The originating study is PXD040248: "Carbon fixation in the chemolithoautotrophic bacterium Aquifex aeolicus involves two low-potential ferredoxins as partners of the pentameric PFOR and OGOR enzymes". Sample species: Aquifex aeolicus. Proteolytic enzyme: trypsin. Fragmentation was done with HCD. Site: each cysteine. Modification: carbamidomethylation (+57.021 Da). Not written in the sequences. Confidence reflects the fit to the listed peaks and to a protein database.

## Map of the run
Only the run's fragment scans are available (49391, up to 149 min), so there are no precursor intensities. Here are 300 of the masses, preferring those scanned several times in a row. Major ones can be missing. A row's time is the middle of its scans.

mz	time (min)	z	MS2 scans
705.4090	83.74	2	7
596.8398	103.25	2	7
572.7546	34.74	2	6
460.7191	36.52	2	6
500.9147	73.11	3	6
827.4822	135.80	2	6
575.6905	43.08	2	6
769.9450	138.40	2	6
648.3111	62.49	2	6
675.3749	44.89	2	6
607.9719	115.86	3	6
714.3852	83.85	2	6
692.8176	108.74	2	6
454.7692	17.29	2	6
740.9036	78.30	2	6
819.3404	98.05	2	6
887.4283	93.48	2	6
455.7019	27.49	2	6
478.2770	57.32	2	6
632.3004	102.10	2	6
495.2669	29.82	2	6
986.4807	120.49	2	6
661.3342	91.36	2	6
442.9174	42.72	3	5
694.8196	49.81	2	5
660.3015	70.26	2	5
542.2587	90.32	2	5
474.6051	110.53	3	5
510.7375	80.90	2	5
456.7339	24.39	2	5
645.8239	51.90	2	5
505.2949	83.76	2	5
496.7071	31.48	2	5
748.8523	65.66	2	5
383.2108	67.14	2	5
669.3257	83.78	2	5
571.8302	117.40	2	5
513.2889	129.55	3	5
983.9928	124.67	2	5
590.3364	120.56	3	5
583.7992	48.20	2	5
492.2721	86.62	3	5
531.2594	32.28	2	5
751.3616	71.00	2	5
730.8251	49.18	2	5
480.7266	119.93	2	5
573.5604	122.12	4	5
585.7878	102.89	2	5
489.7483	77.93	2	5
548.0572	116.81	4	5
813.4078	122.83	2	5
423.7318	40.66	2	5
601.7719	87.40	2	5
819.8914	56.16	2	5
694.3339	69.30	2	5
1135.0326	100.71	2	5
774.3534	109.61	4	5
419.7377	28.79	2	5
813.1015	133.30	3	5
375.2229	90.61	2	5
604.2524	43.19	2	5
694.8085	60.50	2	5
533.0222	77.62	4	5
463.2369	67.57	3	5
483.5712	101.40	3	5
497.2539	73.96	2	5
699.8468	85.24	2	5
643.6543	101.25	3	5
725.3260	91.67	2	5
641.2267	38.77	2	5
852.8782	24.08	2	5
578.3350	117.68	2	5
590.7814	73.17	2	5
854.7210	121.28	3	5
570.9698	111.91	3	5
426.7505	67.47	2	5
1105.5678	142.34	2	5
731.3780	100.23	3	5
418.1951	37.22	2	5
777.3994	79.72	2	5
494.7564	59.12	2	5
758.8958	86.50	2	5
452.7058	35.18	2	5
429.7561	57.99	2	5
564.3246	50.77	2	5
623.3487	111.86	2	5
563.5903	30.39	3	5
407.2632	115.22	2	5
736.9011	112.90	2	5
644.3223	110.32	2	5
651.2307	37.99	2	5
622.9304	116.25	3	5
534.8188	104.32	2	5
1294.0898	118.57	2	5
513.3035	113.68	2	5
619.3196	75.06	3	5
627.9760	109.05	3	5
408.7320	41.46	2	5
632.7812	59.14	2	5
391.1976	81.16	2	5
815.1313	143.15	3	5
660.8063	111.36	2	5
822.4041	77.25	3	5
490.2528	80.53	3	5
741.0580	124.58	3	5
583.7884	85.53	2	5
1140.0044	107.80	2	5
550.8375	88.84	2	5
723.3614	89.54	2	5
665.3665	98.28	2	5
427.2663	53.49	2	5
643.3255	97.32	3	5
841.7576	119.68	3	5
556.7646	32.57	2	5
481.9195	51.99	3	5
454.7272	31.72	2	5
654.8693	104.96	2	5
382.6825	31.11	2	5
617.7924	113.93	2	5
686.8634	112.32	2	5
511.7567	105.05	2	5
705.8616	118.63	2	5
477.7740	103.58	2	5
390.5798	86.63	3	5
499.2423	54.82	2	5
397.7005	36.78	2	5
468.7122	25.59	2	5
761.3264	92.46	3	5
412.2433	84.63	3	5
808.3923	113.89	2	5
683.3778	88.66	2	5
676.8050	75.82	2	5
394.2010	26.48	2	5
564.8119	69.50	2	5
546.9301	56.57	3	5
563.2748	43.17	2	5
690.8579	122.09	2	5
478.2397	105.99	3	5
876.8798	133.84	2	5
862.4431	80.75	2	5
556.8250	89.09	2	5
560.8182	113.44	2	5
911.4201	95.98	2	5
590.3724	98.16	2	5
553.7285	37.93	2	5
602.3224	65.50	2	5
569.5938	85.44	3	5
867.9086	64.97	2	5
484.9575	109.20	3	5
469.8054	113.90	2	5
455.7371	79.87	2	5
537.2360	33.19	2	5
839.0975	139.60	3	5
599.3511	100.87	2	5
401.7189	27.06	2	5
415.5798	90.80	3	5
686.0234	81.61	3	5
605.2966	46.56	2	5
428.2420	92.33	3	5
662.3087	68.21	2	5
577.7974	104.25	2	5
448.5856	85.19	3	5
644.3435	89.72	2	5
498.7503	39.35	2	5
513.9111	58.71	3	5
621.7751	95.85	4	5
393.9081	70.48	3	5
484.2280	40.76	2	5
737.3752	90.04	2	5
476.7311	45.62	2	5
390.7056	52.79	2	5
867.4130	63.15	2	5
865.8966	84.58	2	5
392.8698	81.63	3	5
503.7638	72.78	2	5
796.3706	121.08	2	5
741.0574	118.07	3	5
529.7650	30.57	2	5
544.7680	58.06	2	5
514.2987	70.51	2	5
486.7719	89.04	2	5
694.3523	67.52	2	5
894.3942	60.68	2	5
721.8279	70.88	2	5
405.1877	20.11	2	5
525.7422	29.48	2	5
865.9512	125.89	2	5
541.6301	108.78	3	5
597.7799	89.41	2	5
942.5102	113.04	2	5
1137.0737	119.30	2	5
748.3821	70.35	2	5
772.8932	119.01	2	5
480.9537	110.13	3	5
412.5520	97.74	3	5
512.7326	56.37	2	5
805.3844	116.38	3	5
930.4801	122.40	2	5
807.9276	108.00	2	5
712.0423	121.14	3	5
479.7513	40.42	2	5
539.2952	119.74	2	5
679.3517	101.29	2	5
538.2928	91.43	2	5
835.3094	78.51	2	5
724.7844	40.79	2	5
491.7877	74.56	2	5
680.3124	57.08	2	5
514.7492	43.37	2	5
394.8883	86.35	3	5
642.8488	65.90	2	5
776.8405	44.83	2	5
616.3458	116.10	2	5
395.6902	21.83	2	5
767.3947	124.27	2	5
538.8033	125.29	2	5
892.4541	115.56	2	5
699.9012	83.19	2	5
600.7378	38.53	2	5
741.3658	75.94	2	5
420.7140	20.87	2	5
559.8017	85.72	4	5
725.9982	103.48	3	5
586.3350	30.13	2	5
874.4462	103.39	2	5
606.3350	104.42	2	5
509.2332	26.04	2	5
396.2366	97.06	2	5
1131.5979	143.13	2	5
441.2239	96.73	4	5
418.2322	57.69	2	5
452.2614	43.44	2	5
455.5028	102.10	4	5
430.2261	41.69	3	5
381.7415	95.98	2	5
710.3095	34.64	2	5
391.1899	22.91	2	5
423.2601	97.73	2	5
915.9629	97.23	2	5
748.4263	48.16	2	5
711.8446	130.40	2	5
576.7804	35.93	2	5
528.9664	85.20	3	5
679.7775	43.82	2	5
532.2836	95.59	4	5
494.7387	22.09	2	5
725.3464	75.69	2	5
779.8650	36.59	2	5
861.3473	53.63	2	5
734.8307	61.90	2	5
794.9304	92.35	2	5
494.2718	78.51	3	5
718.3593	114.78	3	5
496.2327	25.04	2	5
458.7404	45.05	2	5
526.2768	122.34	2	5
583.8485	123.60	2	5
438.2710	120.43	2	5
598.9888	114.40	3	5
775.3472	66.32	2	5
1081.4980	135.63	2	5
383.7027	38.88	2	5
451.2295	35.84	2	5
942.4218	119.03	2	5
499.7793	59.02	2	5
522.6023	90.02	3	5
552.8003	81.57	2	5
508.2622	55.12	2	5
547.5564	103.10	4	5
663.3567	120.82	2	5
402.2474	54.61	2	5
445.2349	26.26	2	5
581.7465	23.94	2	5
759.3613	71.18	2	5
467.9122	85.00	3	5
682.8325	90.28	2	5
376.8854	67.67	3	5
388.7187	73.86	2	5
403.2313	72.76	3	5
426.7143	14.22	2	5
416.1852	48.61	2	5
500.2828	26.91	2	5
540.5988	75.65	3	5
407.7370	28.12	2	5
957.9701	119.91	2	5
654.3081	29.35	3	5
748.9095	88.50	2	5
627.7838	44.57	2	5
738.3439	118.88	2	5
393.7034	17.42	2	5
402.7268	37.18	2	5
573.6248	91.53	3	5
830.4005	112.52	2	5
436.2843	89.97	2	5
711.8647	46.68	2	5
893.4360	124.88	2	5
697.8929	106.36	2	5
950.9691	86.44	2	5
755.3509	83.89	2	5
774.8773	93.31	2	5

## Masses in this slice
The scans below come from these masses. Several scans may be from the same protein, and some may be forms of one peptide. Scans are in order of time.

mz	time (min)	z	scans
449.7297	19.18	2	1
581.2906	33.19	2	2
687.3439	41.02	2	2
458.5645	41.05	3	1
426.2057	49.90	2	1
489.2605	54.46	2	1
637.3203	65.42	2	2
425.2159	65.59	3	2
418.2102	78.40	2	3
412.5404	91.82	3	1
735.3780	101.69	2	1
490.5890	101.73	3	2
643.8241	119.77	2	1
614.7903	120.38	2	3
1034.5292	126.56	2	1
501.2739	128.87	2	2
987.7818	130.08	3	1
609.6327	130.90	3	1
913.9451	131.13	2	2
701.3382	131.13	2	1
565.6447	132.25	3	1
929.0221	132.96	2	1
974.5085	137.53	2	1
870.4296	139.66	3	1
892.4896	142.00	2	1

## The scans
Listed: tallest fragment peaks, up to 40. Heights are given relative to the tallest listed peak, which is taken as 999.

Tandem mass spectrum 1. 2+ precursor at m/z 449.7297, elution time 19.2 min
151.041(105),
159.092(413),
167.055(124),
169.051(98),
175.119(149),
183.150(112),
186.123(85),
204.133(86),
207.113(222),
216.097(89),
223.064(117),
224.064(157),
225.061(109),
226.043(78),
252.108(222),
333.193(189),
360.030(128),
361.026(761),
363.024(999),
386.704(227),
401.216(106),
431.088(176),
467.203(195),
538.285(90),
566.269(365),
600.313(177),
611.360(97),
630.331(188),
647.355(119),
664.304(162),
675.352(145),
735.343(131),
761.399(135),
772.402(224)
Labelled peaks: 159.09: immonium W, 252.11: b2, 333.19: y2, 467.20: b4, 566.27: b5, 630.33: y5-NH3, 647.36: y5, 761.40: y6
Best candidate: HNTNVWK
Probability: 95%
From: Beta lactamase (cphA2, O67103)

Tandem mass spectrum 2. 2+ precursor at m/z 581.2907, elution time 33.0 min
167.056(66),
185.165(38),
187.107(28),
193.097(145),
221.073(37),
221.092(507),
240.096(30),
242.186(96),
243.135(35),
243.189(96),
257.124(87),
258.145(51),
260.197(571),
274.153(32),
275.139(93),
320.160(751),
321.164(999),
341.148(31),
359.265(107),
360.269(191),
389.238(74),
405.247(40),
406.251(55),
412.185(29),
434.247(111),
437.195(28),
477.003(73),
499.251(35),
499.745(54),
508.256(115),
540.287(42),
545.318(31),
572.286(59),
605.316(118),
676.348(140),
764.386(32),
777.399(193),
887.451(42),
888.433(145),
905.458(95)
Labelled peaks: 240.10: b3-NH3, 257.12: b3, 258.15: y2-H2O, 389.24: y3, 508.26: y9-H2O²⁺, 572.29: precursor-H2O²⁺, 605.32: y5, 676.35: y6, 777.40: y7, 887.45: y8-H2O, 888.43: y8-NH3, 905.46: y8
Best candidate: GAQQTASEIEK
Probability: 99%
From: Helicase HerA barrel domain-containing protein (aq_1682, O67593)

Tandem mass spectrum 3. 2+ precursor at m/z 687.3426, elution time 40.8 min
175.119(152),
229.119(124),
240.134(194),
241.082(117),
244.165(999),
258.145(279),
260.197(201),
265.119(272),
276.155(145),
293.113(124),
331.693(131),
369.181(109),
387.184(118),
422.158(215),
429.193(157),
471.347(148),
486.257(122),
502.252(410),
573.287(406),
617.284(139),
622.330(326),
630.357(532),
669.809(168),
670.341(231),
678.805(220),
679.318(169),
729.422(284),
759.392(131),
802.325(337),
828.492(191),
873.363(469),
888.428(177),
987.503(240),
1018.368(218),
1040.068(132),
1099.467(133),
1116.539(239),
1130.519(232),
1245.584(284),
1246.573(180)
Labelled peaks: 240.13: b2-H2O, 244.17: y2, 258.15: b2, 369.18: b3-H2O, 387.18: b3, 486.26: b4, 759.39: y7, 888.43: y8, 987.50: y9, 1116.54: y10, 1130.52: b10, 1245.58: y11
Best candidate: KEEVEEEVSAPK
Probability: 99%
From: Helicase HerA barrel domain-containing protein (aq_1682, O67593)

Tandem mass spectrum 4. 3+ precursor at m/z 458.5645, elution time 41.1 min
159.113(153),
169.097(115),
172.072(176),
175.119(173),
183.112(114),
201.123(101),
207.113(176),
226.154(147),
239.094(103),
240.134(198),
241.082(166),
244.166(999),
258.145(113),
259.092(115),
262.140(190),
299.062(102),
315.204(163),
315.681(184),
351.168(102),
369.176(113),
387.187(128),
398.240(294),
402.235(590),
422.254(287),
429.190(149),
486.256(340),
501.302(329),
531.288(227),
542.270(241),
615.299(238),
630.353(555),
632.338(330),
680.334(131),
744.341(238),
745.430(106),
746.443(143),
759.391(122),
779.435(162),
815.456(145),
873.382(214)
Same neutral mass as scan 3, at another charge and at about the same time. Shared peaks include scan 3's b2, b3, b4, y2 and y7.
Labelled peaks: 169.10: int(AP), 226.15: y2-H2O, 240.13: b2-H2O, 241.08: int(EE-H2O), 244.17: y2, 258.15: b2, 259.09: int(EE), 315.20: y3, 369.18: b3-H2O, 387.19: b3, 402.24: y4, 486.26: b4, 501.30: y5, 615.30: b5, 744.34: b6, 759.39: y7, 873.38: b7
Best candidate: KEEVEEEVSAPK
Probability: 99%
From: Helicase HerA barrel domain-containing protein (aq_1682, O67593)

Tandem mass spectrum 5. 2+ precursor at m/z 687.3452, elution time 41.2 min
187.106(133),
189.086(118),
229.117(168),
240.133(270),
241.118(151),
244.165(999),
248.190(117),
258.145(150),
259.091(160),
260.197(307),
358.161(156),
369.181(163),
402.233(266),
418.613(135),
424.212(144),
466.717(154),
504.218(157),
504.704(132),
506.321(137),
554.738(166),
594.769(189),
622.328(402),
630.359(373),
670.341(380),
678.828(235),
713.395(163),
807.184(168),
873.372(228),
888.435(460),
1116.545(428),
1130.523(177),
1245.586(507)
The same neutral mass as scan 4, in a different charge state and at about the same time. Recurring here: that scan's b2, y2 and y4.
Labelled peaks: 187.11: int(VS), 229.12: int(EV), 240.13: b2-H2O, 241.12: b2-NH3, 244.17: y2, 258.15: b2, 259.09: int(EE), 358.16: int(EEV), 369.18: b3-H2O, 402.23: y4, 678.83: precursor-NH3²⁺, 888.44: y8, 1116.55: y10, 1130.52: b10, 1245.59: y11
Best candidate: KEEVEEEVSAPK
Probability: 99%
From: Helicase HerA barrel domain-containing protein (aq_1682, O67593)

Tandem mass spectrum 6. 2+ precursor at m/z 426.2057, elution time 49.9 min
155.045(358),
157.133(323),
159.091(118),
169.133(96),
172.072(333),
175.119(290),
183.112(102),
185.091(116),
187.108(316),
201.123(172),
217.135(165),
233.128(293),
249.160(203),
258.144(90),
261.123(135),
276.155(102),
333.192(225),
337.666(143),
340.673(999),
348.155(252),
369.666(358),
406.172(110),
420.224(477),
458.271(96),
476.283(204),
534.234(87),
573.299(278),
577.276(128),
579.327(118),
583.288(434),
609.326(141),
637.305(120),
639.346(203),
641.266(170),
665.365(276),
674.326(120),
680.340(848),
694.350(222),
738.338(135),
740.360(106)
Labelled peaks: 175.12: y1, 337.67: y6-CH4SO²⁺, 369.67: y6²⁺, 577.28: y5-CH4SO, 641.27: y5, 674.33: y6-CH4SO, 738.34: y6
Best candidate: IPFM(ox)GDR
Probability: 90%
From: Beta lactamase (cphA2, O67103)

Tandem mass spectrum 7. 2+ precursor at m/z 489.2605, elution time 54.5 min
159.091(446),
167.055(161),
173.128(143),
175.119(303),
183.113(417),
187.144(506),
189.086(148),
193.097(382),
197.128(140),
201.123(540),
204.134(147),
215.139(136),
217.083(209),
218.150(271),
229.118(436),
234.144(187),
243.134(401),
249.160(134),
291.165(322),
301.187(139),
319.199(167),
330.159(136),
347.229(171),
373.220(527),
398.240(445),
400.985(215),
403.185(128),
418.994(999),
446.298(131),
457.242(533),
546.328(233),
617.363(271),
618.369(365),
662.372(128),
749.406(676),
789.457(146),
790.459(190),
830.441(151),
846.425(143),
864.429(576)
Labelled peaks: 201.12: a2, 215.14: y4-NH3²⁺, 229.12: b2, 234.14: y2, 347.23: y3, 403.19: b4, 446.30: y4, 662.37: y6, 749.41: y7, 846.43: y8-H2O, 864.43: y8
Best candidate: LDSSEVLSK
Probability: 99%
From: Helicase HerA barrel domain-containing protein (aq_1682, O67593)

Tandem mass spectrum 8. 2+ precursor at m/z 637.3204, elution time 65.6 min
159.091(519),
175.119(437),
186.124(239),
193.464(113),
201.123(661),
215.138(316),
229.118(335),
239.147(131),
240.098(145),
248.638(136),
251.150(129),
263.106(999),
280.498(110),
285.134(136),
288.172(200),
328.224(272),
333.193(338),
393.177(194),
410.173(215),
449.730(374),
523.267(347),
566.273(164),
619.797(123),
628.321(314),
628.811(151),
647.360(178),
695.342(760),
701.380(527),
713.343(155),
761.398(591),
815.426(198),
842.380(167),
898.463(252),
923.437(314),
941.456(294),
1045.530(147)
Compared with scan 1, the neutral mass is about 375.18 Da heavier. Shared peaks include that scan's y2, y5 and y6. Shifted by that mass: that scan's b4 to 842.38 (b7 here), b5 to 941.46 (b8 here).
Labelled peaks: 159.09: immonium W, 201.12: a2, 229.12: b2, 285.13: int(FH), 333.19: y2, 449.73: y7²⁺, 523.27: y8²⁺, 628.32: precursor-H2O²⁺, 628.81: precursor-NH3²⁺, 647.36: y5, 761.40: y6, 842.38: b7, 898.46: y7, 923.44: b8-H2O, 941.46: b8, 1045.53: y8
Best candidate: EVFHNTNVWK
Probability: 99%
From: Beta lactamase (cphA2, O67103)

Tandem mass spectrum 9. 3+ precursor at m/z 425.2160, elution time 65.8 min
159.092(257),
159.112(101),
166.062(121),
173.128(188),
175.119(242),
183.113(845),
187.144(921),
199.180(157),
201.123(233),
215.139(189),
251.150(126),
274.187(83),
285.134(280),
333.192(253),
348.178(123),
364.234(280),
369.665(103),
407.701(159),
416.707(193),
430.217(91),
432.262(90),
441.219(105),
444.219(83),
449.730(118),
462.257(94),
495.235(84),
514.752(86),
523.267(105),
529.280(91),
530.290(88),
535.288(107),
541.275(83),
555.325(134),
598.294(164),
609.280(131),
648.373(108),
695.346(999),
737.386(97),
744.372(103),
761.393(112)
Same neutral mass as scan 8, in a different charge state and at about the same time. Recurring here: that scan's y2, y6, y7²⁺ and y8²⁺.
Labelled peaks: 159.09: immonium W, 201.12: a2, 333.19: y2, 432.26: y3, 441.22: y7-NH3²⁺, 449.73: y7²⁺, 495.24: b4-H2O, 514.75: y8-NH3²⁺, 523.27: y8²⁺, 529.28: y4-NH3, 609.28: b5-H2O, 744.37: y6-NH3, 761.39: y6
Best candidate: EVFHNTNVWK
Probability: 99%
From: Beta lactamase (cphA2, O67103)

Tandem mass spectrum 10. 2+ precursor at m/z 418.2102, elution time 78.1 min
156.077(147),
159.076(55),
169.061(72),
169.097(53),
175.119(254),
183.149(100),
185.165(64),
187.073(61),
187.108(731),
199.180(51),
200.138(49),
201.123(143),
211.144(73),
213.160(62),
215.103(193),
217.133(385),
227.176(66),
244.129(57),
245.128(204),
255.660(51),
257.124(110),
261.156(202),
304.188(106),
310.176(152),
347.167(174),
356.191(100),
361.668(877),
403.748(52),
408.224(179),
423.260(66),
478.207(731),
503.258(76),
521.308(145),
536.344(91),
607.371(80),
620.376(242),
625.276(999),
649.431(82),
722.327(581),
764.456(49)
Against scan 6, the neutral mass is about 15.99 Da lighter. The peaks in common include that scan's y1. Shifted by that mass, divided by the ion's charge: scan 6's y5 to 625.28, y6²⁺ to 361.67.
Labelled peaks: 175.12: y1, 183.15: a2, 211.14: b2, 217.13: int(PF-CO), 245.13: int(PF), 347.17: y3, 361.67: y6²⁺, 478.21: y4, 625.28: y5, 722.33: y6
Best candidate: IPFMGDR
Probability: 99%
From: Beta lactamase (cphA2, O67103)

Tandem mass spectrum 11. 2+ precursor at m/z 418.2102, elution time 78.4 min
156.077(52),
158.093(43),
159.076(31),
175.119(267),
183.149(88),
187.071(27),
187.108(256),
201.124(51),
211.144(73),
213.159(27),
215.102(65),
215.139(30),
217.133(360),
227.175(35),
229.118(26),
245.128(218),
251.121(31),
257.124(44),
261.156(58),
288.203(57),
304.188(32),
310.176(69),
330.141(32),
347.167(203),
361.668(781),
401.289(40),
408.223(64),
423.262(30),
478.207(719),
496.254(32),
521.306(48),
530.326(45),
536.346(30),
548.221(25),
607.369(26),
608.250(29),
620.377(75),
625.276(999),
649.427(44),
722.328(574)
The same precursor as scan 10 and at about the same time. Recurring here: scan 10's b2, y1, y3, y4, y5, y6 and y6²⁺.
Labelled peaks: 158.09: y1-NH3, 175.12: y1, 183.15: a2, 211.14: b2, 217.13: int(PF-CO), 245.13: int(PF), 330.14: y3-NH3, 347.17: y3, 361.67: y6²⁺, 478.21: y4, 548.22: int(PFMGD), 608.25: y5-NH3, 625.28: y5, 722.33: y6
Best candidate: IPFMGDR
Probability: 99%
From: Beta lactamase (cphA2, O67103)

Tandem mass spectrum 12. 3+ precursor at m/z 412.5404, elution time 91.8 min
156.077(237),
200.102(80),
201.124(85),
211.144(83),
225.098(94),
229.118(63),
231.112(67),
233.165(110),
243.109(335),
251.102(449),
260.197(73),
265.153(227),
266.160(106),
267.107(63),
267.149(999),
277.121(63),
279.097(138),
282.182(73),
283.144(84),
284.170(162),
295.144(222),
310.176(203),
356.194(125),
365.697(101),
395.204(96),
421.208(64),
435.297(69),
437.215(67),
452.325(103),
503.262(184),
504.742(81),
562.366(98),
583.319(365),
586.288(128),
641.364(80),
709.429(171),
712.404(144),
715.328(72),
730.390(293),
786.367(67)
Labelled peaks: 266.16: y2-H2O, 284.17: y2, 365.70: y6²⁺, 395.20: y3-H2O, 437.22: int(GIEH), 504.74: y8²⁺, 583.32: y5, 730.39: y6
Best candidate: GGLDYFGIEHK
Probability: 90%
From: Putative 8-amino-7-oxononanoate synthase (bioF, O66875)

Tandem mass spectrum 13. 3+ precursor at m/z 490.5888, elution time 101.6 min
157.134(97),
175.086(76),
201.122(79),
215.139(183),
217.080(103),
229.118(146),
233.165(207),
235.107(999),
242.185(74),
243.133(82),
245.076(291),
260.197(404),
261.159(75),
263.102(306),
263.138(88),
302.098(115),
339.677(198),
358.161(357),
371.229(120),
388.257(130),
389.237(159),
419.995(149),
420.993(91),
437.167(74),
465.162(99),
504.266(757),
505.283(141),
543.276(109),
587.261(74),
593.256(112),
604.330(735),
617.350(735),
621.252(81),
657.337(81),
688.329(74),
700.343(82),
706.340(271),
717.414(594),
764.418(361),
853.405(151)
Labelled peaks: 242.19: b2, 260.20: y2, 263.14: b5-H2O²⁺, 302.10: int(DEG), 358.16: int(IDE), 371.23: y3-H2O, 389.24: y3, 465.16: int(DEGY), 504.27: y4, 543.28: b5, 617.35: y5, 688.33: b6-H2O, 706.34: b6, 764.42: y6, 853.41: b7
Best candidate: LKDEGYFIDEIK
Probability: 99%
From: Beta lactamase (cphA2, O67103)

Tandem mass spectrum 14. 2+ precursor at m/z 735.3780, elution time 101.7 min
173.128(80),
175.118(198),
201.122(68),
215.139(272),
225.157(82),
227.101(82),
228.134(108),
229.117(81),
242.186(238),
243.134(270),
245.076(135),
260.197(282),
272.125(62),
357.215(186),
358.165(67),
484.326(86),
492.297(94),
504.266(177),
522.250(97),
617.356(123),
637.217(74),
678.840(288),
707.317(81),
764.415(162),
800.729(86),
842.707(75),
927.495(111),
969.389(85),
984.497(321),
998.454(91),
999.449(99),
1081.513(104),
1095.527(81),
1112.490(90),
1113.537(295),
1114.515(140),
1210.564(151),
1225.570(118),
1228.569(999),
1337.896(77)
The same neutral mass as scan 13, in a different charge state and at about the same time. The peaks in common include that scan's b2, y2, y4, y5 and y6.
Labelled peaks: 201.12: int(ID-CO), 215.14: int(EI-CO), 225.16: b2-NH3, 229.12: int(ID), 242.19: b2, 243.13: int(EI), 245.08: int(DE), 260.20: y2, 357.22: b3, 504.27: y4, 617.36: y5, 678.84: y11²⁺, 764.42: y6, 927.50: y7, 984.50: y8, 1081.51: b9, 1095.53: y9-H2O, 1113.54: y9, 1210.56: b10, 1228.57: y10
Best candidate: LKDEGYFIDEIK
Probability: 99%
From: Beta lactamase (cphA2, O67103)

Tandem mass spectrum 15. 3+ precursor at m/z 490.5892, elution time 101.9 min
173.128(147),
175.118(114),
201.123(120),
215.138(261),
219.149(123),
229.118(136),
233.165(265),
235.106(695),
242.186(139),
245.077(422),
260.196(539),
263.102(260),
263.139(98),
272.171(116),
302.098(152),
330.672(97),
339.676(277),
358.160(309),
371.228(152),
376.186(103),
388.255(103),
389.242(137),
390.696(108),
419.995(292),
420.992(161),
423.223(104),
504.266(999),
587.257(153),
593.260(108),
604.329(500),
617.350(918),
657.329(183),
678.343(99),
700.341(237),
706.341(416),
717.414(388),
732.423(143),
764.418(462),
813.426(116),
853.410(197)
The same precursor as scan 13 and at about the same time. Recurring here: scan 13's b2, b6, b7, y2, y3, y4, y5 and y6.
Labelled peaks: 242.19: b2, 260.20: y2, 263.14: b5-H2O²⁺, 302.10: int(DEG), 358.16: int(IDE), 371.23: y3-H2O, 376.19: int(FID), 389.24: y3, 504.27: y4, 617.35: y5, 678.34: a6, 706.34: b6, 764.42: y6, 853.41: b7
Best candidate: LKDEGYFIDEIK
Probability: 99%
From: Beta lactamase (cphA2, O67103)

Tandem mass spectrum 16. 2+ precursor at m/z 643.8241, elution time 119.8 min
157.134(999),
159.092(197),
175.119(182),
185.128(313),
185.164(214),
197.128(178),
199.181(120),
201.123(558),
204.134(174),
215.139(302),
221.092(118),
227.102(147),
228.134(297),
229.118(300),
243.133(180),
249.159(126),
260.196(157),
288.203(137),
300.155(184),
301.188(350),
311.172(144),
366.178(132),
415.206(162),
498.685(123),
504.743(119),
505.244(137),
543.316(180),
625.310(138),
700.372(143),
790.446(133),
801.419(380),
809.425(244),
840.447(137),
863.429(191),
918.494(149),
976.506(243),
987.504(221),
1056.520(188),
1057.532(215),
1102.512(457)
Labelled peaks: 157.13: a2, 159.09: immonium W, 185.13: b2, 260.20: y2, 300.16: b3, 700.37: y5, 801.42: y6, 987.50: y7, 1102.51: y8
Best candidate: AIDWTYNYIK
Probability: 99%
From: Beta lactamase (cphA2, O67103)

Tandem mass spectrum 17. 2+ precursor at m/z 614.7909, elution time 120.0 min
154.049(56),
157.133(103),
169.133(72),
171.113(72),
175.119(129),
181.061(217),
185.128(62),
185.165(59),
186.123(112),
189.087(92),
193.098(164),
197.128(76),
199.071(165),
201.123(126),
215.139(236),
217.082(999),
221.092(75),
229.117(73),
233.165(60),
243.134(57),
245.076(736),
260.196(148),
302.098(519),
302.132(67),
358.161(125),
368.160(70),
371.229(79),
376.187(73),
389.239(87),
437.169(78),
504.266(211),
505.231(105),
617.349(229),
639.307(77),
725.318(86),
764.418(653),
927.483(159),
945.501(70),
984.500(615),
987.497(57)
Relative to scan 14, the neutral mass is about 241.17 Da lighter. The peaks in common include scan 14's y2, y4, y5, y6, y7 and y8.
Labelled peaks: 193.10: int(GY-CO), 201.12: int(ID-CO), 215.14: int(EI-CO), 217.08: a2, 221.09: int(GY), 229.12: int(ID), 243.13: int(EI), 245.08: b2, 260.20: y2, 302.10: b3, 358.16: int(IDE), 368.16: int(GYF), 371.23: y3-H2O, 376.19: int(FID), 389.24: y3, 504.27: y4, 505.23: int(FIDE), 617.35: y5, 725.32: b6, 764.42: y6, 927.48: y7, 984.50: y8
Best candidate: DEGYFIDEIK
Probability: 99%
From: Beta lactamase (cphA2, O67103)

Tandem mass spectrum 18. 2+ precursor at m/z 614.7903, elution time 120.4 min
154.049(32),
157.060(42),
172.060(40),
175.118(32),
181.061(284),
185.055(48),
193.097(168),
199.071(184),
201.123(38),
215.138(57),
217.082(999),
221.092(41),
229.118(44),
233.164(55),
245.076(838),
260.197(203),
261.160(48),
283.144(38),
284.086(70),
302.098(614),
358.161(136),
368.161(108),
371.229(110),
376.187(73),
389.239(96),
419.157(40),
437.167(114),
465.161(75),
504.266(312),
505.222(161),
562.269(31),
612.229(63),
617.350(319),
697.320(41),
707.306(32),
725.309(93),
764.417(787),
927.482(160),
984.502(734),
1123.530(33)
Same precursor as scan 17 and at about the same time. The peaks in common include scan 17's b6, y2, y3, y4, y5, y6, y7 and y8.
Labelled peaks: 193.10: int(GY-CO), 201.12: int(ID-CO), 217.08: a2, 221.09: int(GY), 229.12: int(ID), 233.16: int(FI-CO), 245.08: b2, 260.20: y2, 261.16: int(FI), 284.09: b3-H2O, 302.10: b3, 358.16: int(IDE), 368.16: int(GYF), 371.23: y3-H2O, 376.19: int(FID), 389.24: y3, 437.17: a4, 465.16: b4, 504.27: y4, 612.23: b5, 617.35: y5, 697.32: a6, 707.31: b6-H2O, 725.31: b6, 764.42: y6, 927.48: y7, 984.50: y8
Best candidate: DEGYFIDEIK
Probability: 99%
From: Beta lactamase (cphA2, O67103)

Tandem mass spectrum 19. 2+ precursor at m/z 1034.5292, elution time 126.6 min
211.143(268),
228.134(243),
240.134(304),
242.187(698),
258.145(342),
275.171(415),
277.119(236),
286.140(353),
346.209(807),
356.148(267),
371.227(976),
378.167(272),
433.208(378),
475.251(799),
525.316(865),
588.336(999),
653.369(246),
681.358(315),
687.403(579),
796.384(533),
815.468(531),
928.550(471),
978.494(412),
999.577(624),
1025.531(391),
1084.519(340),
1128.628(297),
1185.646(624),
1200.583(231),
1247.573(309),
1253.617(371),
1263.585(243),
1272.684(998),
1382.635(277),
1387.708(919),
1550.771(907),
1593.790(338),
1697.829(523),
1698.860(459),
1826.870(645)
Labelled peaks: 228.13: int(QV), 242.19: b2, 258.15: y2-NH3, 275.17: y2, 277.12: int(EF), 346.21: y3, 371.23: b3, 475.25: y4, 588.34: y5, 653.37: a5, 681.36: b5, 687.40: y6, 796.38: b6, 815.47: y7, 928.55: y8, 999.58: y9, 1025.53: precursor-H2O²⁺, 1128.63: y10, 1185.65: y11, 1253.62: b11, 1272.68: y12, 1387.71: y13, 1550.77: y14, 1593.79: b14, 1697.83: y15, 1826.87: y16
Best candidate: LKEFYDSGEALQVLEAQK
Probability: 99%
From: Beta lactamase (cphA2, O67103)

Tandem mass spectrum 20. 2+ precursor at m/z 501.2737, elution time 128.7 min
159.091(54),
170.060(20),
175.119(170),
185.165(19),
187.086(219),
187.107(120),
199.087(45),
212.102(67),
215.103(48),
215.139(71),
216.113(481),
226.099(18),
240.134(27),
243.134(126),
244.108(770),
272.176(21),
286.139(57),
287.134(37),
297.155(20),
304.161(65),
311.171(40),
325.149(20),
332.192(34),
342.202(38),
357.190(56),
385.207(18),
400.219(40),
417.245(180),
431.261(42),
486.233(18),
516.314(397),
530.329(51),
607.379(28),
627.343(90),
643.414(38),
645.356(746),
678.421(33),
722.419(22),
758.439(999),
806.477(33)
Labelled peaks: 159.09: immonium W, 175.12: y1, 215.14: int(LE-CO), 216.11: a2, 226.10: b2-H2O, 243.13: int(LE), 244.11: b2, 287.13: y2-NH3, 304.16: y2, 342.20: int(LEV), 357.19: b3, 400.22: y3-NH3, 417.25: y3, 486.23: b4, 516.31: y4, 627.34: y5-H2O, 645.36: y5, 758.44: y6
Best candidate: GWLEVLER
Probability: 99%
From: Beta lactamase (cphA2, O67103)
Further peaks fit a co-eluting peptide: DVAVPNVYIVVGQK [z=3] - 215.10: b2, 286.14: b3, 332.19: y3, 385.21: b4, 431.26: y4, 530.33: y5, 643.41: y6, 806.48: y7

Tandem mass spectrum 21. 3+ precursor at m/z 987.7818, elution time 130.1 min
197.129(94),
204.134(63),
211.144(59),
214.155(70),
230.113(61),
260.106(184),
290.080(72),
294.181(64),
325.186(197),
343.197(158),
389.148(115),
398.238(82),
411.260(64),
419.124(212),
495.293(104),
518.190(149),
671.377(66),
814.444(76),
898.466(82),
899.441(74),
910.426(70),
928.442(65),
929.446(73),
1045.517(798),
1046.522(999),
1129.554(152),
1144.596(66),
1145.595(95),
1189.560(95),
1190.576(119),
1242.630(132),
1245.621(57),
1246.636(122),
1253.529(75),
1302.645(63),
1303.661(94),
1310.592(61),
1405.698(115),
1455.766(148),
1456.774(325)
Labelled peaks: 197.13: b2-H2O, 204.13: y2, 325.19: b3-H2O, 343.20: b3, 814.44: y8, 1129.55: y11, 1242.63: y12, 1253.53: y21²⁺, 1405.70: y13
Best candidate: LTQICEEYDCMLYIDEAHTTGTIGK
Probability: 90%
From: Putative 8-amino-7-oxononanoate synthase (bioF, O66875)

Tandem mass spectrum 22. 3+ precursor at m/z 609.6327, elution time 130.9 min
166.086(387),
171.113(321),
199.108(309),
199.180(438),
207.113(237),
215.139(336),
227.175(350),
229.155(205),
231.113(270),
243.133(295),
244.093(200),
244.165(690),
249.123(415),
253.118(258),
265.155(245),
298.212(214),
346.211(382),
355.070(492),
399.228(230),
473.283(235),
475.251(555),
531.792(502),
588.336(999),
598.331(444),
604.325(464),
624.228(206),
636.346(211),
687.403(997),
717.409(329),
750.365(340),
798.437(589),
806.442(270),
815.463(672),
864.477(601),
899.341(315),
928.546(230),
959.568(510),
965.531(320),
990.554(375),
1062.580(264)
Compared with scan 19, the neutral mass is about 241.17 Da lighter. Recurring here: that scan's y3, y4, y5, y6, y7 and y8.
Labelled peaks: 249.12: a2, 346.21: y3, 399.23: y7-H2O²⁺, 475.25: y4, 588.34: y5, 624.23: b5-H2O, 687.40: y6, 798.44: y7-NH3, 815.46: y7, 899.34: b8, 928.55: y8
Best candidate: EFYDSGEALQVLEAQK
Probability: 90%
From: Beta lactamase (cphA2, O67103)

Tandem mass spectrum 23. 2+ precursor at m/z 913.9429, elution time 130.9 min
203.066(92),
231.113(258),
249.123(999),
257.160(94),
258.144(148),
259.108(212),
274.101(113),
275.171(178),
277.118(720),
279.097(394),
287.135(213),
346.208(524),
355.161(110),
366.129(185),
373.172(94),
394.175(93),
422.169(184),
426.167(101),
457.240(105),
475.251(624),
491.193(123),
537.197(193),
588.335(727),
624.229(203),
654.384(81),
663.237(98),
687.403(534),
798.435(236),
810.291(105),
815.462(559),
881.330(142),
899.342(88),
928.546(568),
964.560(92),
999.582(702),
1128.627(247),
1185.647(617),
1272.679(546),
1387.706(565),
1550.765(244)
Same neutral mass as scan 22, in a different charge state and at about the same time. Recurring here: scan 22's b8, y3, y4, y5, y6, y7 and y8.
Labelled peaks: 203.07: int(DS), 249.12: a2, 257.16: y2-H2O, 258.14: y2-NH3, 259.11: b2-H2O, 274.10: int(SGE), 275.17: y2, 277.12: b2, 279.10: int(YD), 346.21: y3, 366.13: int(YDS), 422.17: b3-H2O, 426.17: int(FYD), 457.24: y4-H2O, 475.25: y4, 537.20: b4-H2O, 588.34: y5, 624.23: b5-H2O, 687.40: y6, 798.44: y7-NH3, 810.29: b7-H2O, 815.46: y7, 881.33: b8-H2O, 899.34: b8, 928.55: y8, 999.58: y9, 1128.63: y10, 1185.65: y11, 1272.68: y12, 1387.71: y13, 1550.77: y14
Best candidate: EFYDSGEALQVLEAQK
Probability: 99%
From: Beta lactamase (cphA2, O67103)

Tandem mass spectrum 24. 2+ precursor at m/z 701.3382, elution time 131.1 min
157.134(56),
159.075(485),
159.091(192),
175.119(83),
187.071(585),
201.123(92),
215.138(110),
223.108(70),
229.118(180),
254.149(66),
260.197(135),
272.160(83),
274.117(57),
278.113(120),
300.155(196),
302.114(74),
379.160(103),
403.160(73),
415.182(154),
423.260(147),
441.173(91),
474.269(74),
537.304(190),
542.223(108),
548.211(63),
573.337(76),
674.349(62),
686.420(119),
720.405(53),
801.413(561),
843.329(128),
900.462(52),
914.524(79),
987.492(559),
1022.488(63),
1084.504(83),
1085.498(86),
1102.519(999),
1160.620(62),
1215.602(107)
Compared with scan 16, this peptide measures about 115.03 Da heavier. Shared peaks include scan 16's y2, y6, y7 and y8. Shifted by that mass: that scan's b2 to 300.16 (b3 here), b3 to 415.18 (b4 here).
Labelled peaks: 159.08: a2, 159.09: immonium W, 187.07: b2, 201.12: int(ID-CO), 229.12: int(ID), 260.20: y2, 272.16: a3, 274.12: int(DW-CO), 278.11: int(YN), 300.16: b3, 302.11: int(DW), 379.16: int(TYN), 403.16: int(DWT), 415.18: b4, 423.26: y3, 537.30: y4, 542.22: int(TYNY), 801.41: y6, 987.49: y7, 1084.50: y8-H2O, 1085.50: y8-NH3, 1102.52: y8, 1215.60: y9
Best candidate: DAIDWTYNYIK
Probability: 99%
From: Beta lactamase (cphA2, O67103)

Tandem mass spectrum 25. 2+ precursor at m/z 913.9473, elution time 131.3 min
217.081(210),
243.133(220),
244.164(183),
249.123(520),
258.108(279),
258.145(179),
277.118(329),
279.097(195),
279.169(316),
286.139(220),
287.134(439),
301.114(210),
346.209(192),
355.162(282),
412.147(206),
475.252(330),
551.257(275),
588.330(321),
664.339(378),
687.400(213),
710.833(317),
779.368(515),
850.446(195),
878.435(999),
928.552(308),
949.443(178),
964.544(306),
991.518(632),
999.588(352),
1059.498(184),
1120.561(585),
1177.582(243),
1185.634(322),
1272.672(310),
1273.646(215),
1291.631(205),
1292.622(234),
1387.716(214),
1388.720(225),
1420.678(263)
The same neutral mass as scan 22, in a different charge state and at about the same time. The peaks in common include that scan's y3, y4, y5, y6 and y8.
Labelled peaks: 249.12: a2, 258.11: int(GEA), 258.15: y2-NH3, 277.12: b2, 346.21: y3, 475.25: y4, 588.33: y5, 687.40: y6, 928.55: y8, 999.59: y9, 1185.63: y11, 1272.67: y12, 1387.72: y13, 1388.72: y13 isotope
Best candidate: EFYDSGEALQVLEAQK
Probability: 99%
From: Beta lactamase (cphA2, O67103)

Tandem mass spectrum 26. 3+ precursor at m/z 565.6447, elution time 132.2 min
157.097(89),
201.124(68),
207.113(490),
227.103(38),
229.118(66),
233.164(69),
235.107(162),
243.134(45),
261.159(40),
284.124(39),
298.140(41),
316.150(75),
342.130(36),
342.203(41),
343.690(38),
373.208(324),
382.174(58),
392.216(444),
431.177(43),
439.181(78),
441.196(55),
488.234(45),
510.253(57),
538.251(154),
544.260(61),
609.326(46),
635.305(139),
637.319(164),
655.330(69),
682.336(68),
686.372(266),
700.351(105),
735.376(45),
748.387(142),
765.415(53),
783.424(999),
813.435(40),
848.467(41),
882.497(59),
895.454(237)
Labelled peaks: 157.10: b2, 201.12: int(LD-CO), 229.12: int(LD), 243.13: int(EL), 298.14: int(LDS-H2O), 316.15: int(LDS), 342.13: int(PDE), 342.20: int(VEL), 343.69: y6²⁺, 392.22: y7²⁺, 431.18: int(DSVE), 439.18: int(PPDE), 441.20: int(PDEV), 538.25: int(PPDEV), 637.32: int(PPDEVV), 682.34: b7-H2O, 686.37: y6, 700.35: b7, 765.42: y7-H2O, 783.42: y7, 813.44: b8, 882.50: y8
Best candidate: GVLDSVELVPPDEVVK
Probability: 90%
From: Beta lactamase (cphA2, O67103)
Further peaks fit a co-eluting peptide: SFFLFDPEK [z=2] - 235.11: b2, 373.21: y3, 382.17: b3, 488.23: y4, 635.31: y5, 748.39: y6, 895.45: y7

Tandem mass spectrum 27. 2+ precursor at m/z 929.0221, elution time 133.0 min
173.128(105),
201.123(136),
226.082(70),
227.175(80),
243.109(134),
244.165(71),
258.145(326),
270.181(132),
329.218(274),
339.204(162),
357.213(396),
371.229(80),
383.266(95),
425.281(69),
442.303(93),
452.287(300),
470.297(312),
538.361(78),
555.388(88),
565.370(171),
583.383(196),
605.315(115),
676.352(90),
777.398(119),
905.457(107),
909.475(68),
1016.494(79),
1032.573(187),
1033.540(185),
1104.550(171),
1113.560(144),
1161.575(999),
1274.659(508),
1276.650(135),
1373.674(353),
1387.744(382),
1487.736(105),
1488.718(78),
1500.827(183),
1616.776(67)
Against scan 2, this peptide measures about 695.46 Da heavier. Shared peaks include that scan's y5, y6, y7 and y8.
Labelled peaks: 173.13: a2, 201.12: b2, 227.18: int(IL), 258.15: b3, 270.18: int(LGV), 329.22: a4, 339.20: b4-H2O, 357.21: b4, 371.23: y3-H2O, 383.27: int(LGVI), 442.30: a5, 452.29: b5-H2O, 470.30: b5, 555.39: a6, 565.37: b6-H2O, 583.38: b6, 605.32: y5, 676.35: y6, 777.40: y7, 905.46: y8, 1016.49: y9-NH3, 1104.55: y10, 1161.58: y11, 1274.66: y12, 1387.74: y13, 1500.83: y14
Best candidate: SLGVILIGAQQTASEIEK
Probability: 99%
From: Helicase HerA barrel domain-containing protein (aq_1682, O67593)

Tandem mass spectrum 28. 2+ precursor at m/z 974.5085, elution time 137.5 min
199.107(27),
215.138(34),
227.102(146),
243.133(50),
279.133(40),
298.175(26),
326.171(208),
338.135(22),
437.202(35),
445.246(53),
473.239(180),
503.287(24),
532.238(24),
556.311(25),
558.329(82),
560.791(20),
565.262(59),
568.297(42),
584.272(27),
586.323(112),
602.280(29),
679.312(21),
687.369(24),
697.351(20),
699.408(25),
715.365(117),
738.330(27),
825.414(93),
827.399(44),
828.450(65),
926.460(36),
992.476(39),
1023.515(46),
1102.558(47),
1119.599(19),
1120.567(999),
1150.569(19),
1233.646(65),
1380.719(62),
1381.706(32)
Labelled peaks: 199.11: int(PT), 215.14: a2, 227.10: int(EP), 243.13: b2, 326.17: int(PEV), 473.24: int(PEVF), 532.24: int(PGDYV), 556.31: y4, 560.79: y10²⁺, 565.26: int(PPTPGD), 568.30: b5, 586.32: int(PEVFI), 679.31: int(PGDYVF), 687.37: a6, 697.35: b6-H2O, 715.37: b6, 825.41: y7, 828.45: b7, 926.46: y8, 1023.52: y9, 1102.56: y10-H2O, 1120.57: y10, 1233.65: y11, 1380.72: y12
Best candidate: IEPEVFIPPTPGDYVFK
Probability: 99%
From: Helicase HerA barrel domain-containing protein (aq_1682, O67593)

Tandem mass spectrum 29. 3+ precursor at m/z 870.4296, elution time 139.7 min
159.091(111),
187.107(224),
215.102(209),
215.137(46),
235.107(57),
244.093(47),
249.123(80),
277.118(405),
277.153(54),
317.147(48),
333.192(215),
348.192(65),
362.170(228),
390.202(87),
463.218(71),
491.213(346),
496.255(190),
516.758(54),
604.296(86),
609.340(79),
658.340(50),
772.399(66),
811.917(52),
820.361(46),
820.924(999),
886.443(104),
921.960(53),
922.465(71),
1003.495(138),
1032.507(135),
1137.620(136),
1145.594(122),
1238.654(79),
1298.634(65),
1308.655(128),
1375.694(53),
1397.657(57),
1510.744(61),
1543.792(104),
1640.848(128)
Labelled peaks: 159.09: immonium W, 187.11: a2, 215.10: b2, 235.11: int(YA), 249.12: int(FE-CO), 277.12: int(FE), 277.15: int(IY), 333.19: y2, 348.19: int(IYA), 362.17: b3, 390.20: int(FEI), 463.22: a4, 491.21: b4, 496.26: y3, 604.30: b5, 609.34: y4, 772.40: y13²⁺, 811.92: y14-H2O²⁺, 820.92: y14²⁺, 886.44: y15²⁺, 921.96: y16²⁺, 922.47: y16²⁺ isotope, 1003.50: y17²⁺, 1375.69: y11, 1543.79: y13, 1640.85: y14
Best candidate: DVFEIYAMPPAHTNSDLVIYWK
Probability: 99%
From: Beta lactamase (cphA2, O67103)

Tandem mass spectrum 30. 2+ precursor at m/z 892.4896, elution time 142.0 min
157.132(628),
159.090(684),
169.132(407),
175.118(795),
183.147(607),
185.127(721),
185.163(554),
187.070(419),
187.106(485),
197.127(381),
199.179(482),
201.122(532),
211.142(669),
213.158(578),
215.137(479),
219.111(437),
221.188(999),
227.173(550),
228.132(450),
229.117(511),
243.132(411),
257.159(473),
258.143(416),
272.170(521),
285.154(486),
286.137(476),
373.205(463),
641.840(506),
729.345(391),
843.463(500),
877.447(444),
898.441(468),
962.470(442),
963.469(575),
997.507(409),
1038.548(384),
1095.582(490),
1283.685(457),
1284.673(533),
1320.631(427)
Labelled peaks: -
Best candidate: no peptide assigned

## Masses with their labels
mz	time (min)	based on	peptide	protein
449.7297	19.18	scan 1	HNTNVWK	cphA2
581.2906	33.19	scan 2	GAQQTASEIEK	Helicase HerA barrel domain-containing protein (O67593)
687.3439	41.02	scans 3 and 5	KEEVEEEVSAPK	Helicase HerA barrel domain-containing protein (O67593)
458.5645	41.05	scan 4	KEEVEEEVSAPK	Helicase HerA barrel domain-containing protein (O67593)
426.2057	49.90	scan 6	IPFM(ox)GDR	cphA2
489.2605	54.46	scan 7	LDSSEVLSK	Helicase HerA barrel domain-containing protein (O67593)
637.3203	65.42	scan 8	EVFHNTNVWK	cphA2
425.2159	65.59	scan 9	EVFHNTNVWK	cphA2
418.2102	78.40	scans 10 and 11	IPFMGDR	cphA2
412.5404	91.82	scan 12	GGLDYFGIEHK	bioF
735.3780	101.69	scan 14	LKDEGYFIDEIK	cphA2
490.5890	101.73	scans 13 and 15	LKDEGYFIDEIK	cphA2
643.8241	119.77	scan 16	AIDWTYNYIK	cphA2
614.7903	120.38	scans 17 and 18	DEGYFIDEIK	cphA2
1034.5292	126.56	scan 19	LKEFYDSGEALQVLEAQK	cphA2
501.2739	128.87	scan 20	GWLEVLER	cphA2
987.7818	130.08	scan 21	LTQICEEYDCMLYIDEAHTTGTIGK	bioF
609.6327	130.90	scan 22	EFYDSGEALQVLEAQK	cphA2
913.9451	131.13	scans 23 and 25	EFYDSGEALQVLEAQK	cphA2
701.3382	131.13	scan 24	DAIDWTYNYIK	cphA2
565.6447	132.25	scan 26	GVLDSVELVPPDEVVK	cphA2
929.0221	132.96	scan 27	SLGVILIGAQQTASEIEK	Helicase HerA barrel domain-containing protein (O67593)
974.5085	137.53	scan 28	IEPEVFIPPTPGDYVFK	Helicase HerA barrel domain-containing protein (O67593)
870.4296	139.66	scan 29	DVFEIYAMPPAHTNSDLVIYWK	cphA2
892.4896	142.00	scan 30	unknown	-

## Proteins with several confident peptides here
- Scans 1, 6, 8, 9, 10, 11, 13, 14, 15, 16, 17, 18, 19, 20, 22, 23, 24, 25, 26 and 29: 12 peptides of Beta lactamase (cphA2, O67103). These scans cover residues 121-138, 143-158, 168-189, 205-211, 217-224, 244-254, 263-274 and 289-298 of its 307 residues.
- Scans 2, 3, 4, 5, 7, 27 and 28: 5 peptides of Helicase HerA barrel domain-containing protein (aq_1682, O67593). These scans cover residues 91-107, 452-469, 483-491 and 536-547 of its 552 residues.
- Scans 12 and 21: 2 peptides of Putative 8-amino-7-oxononanoate synthase (bioF, O66875). These scans cover residues 177-212 of its 373 residues.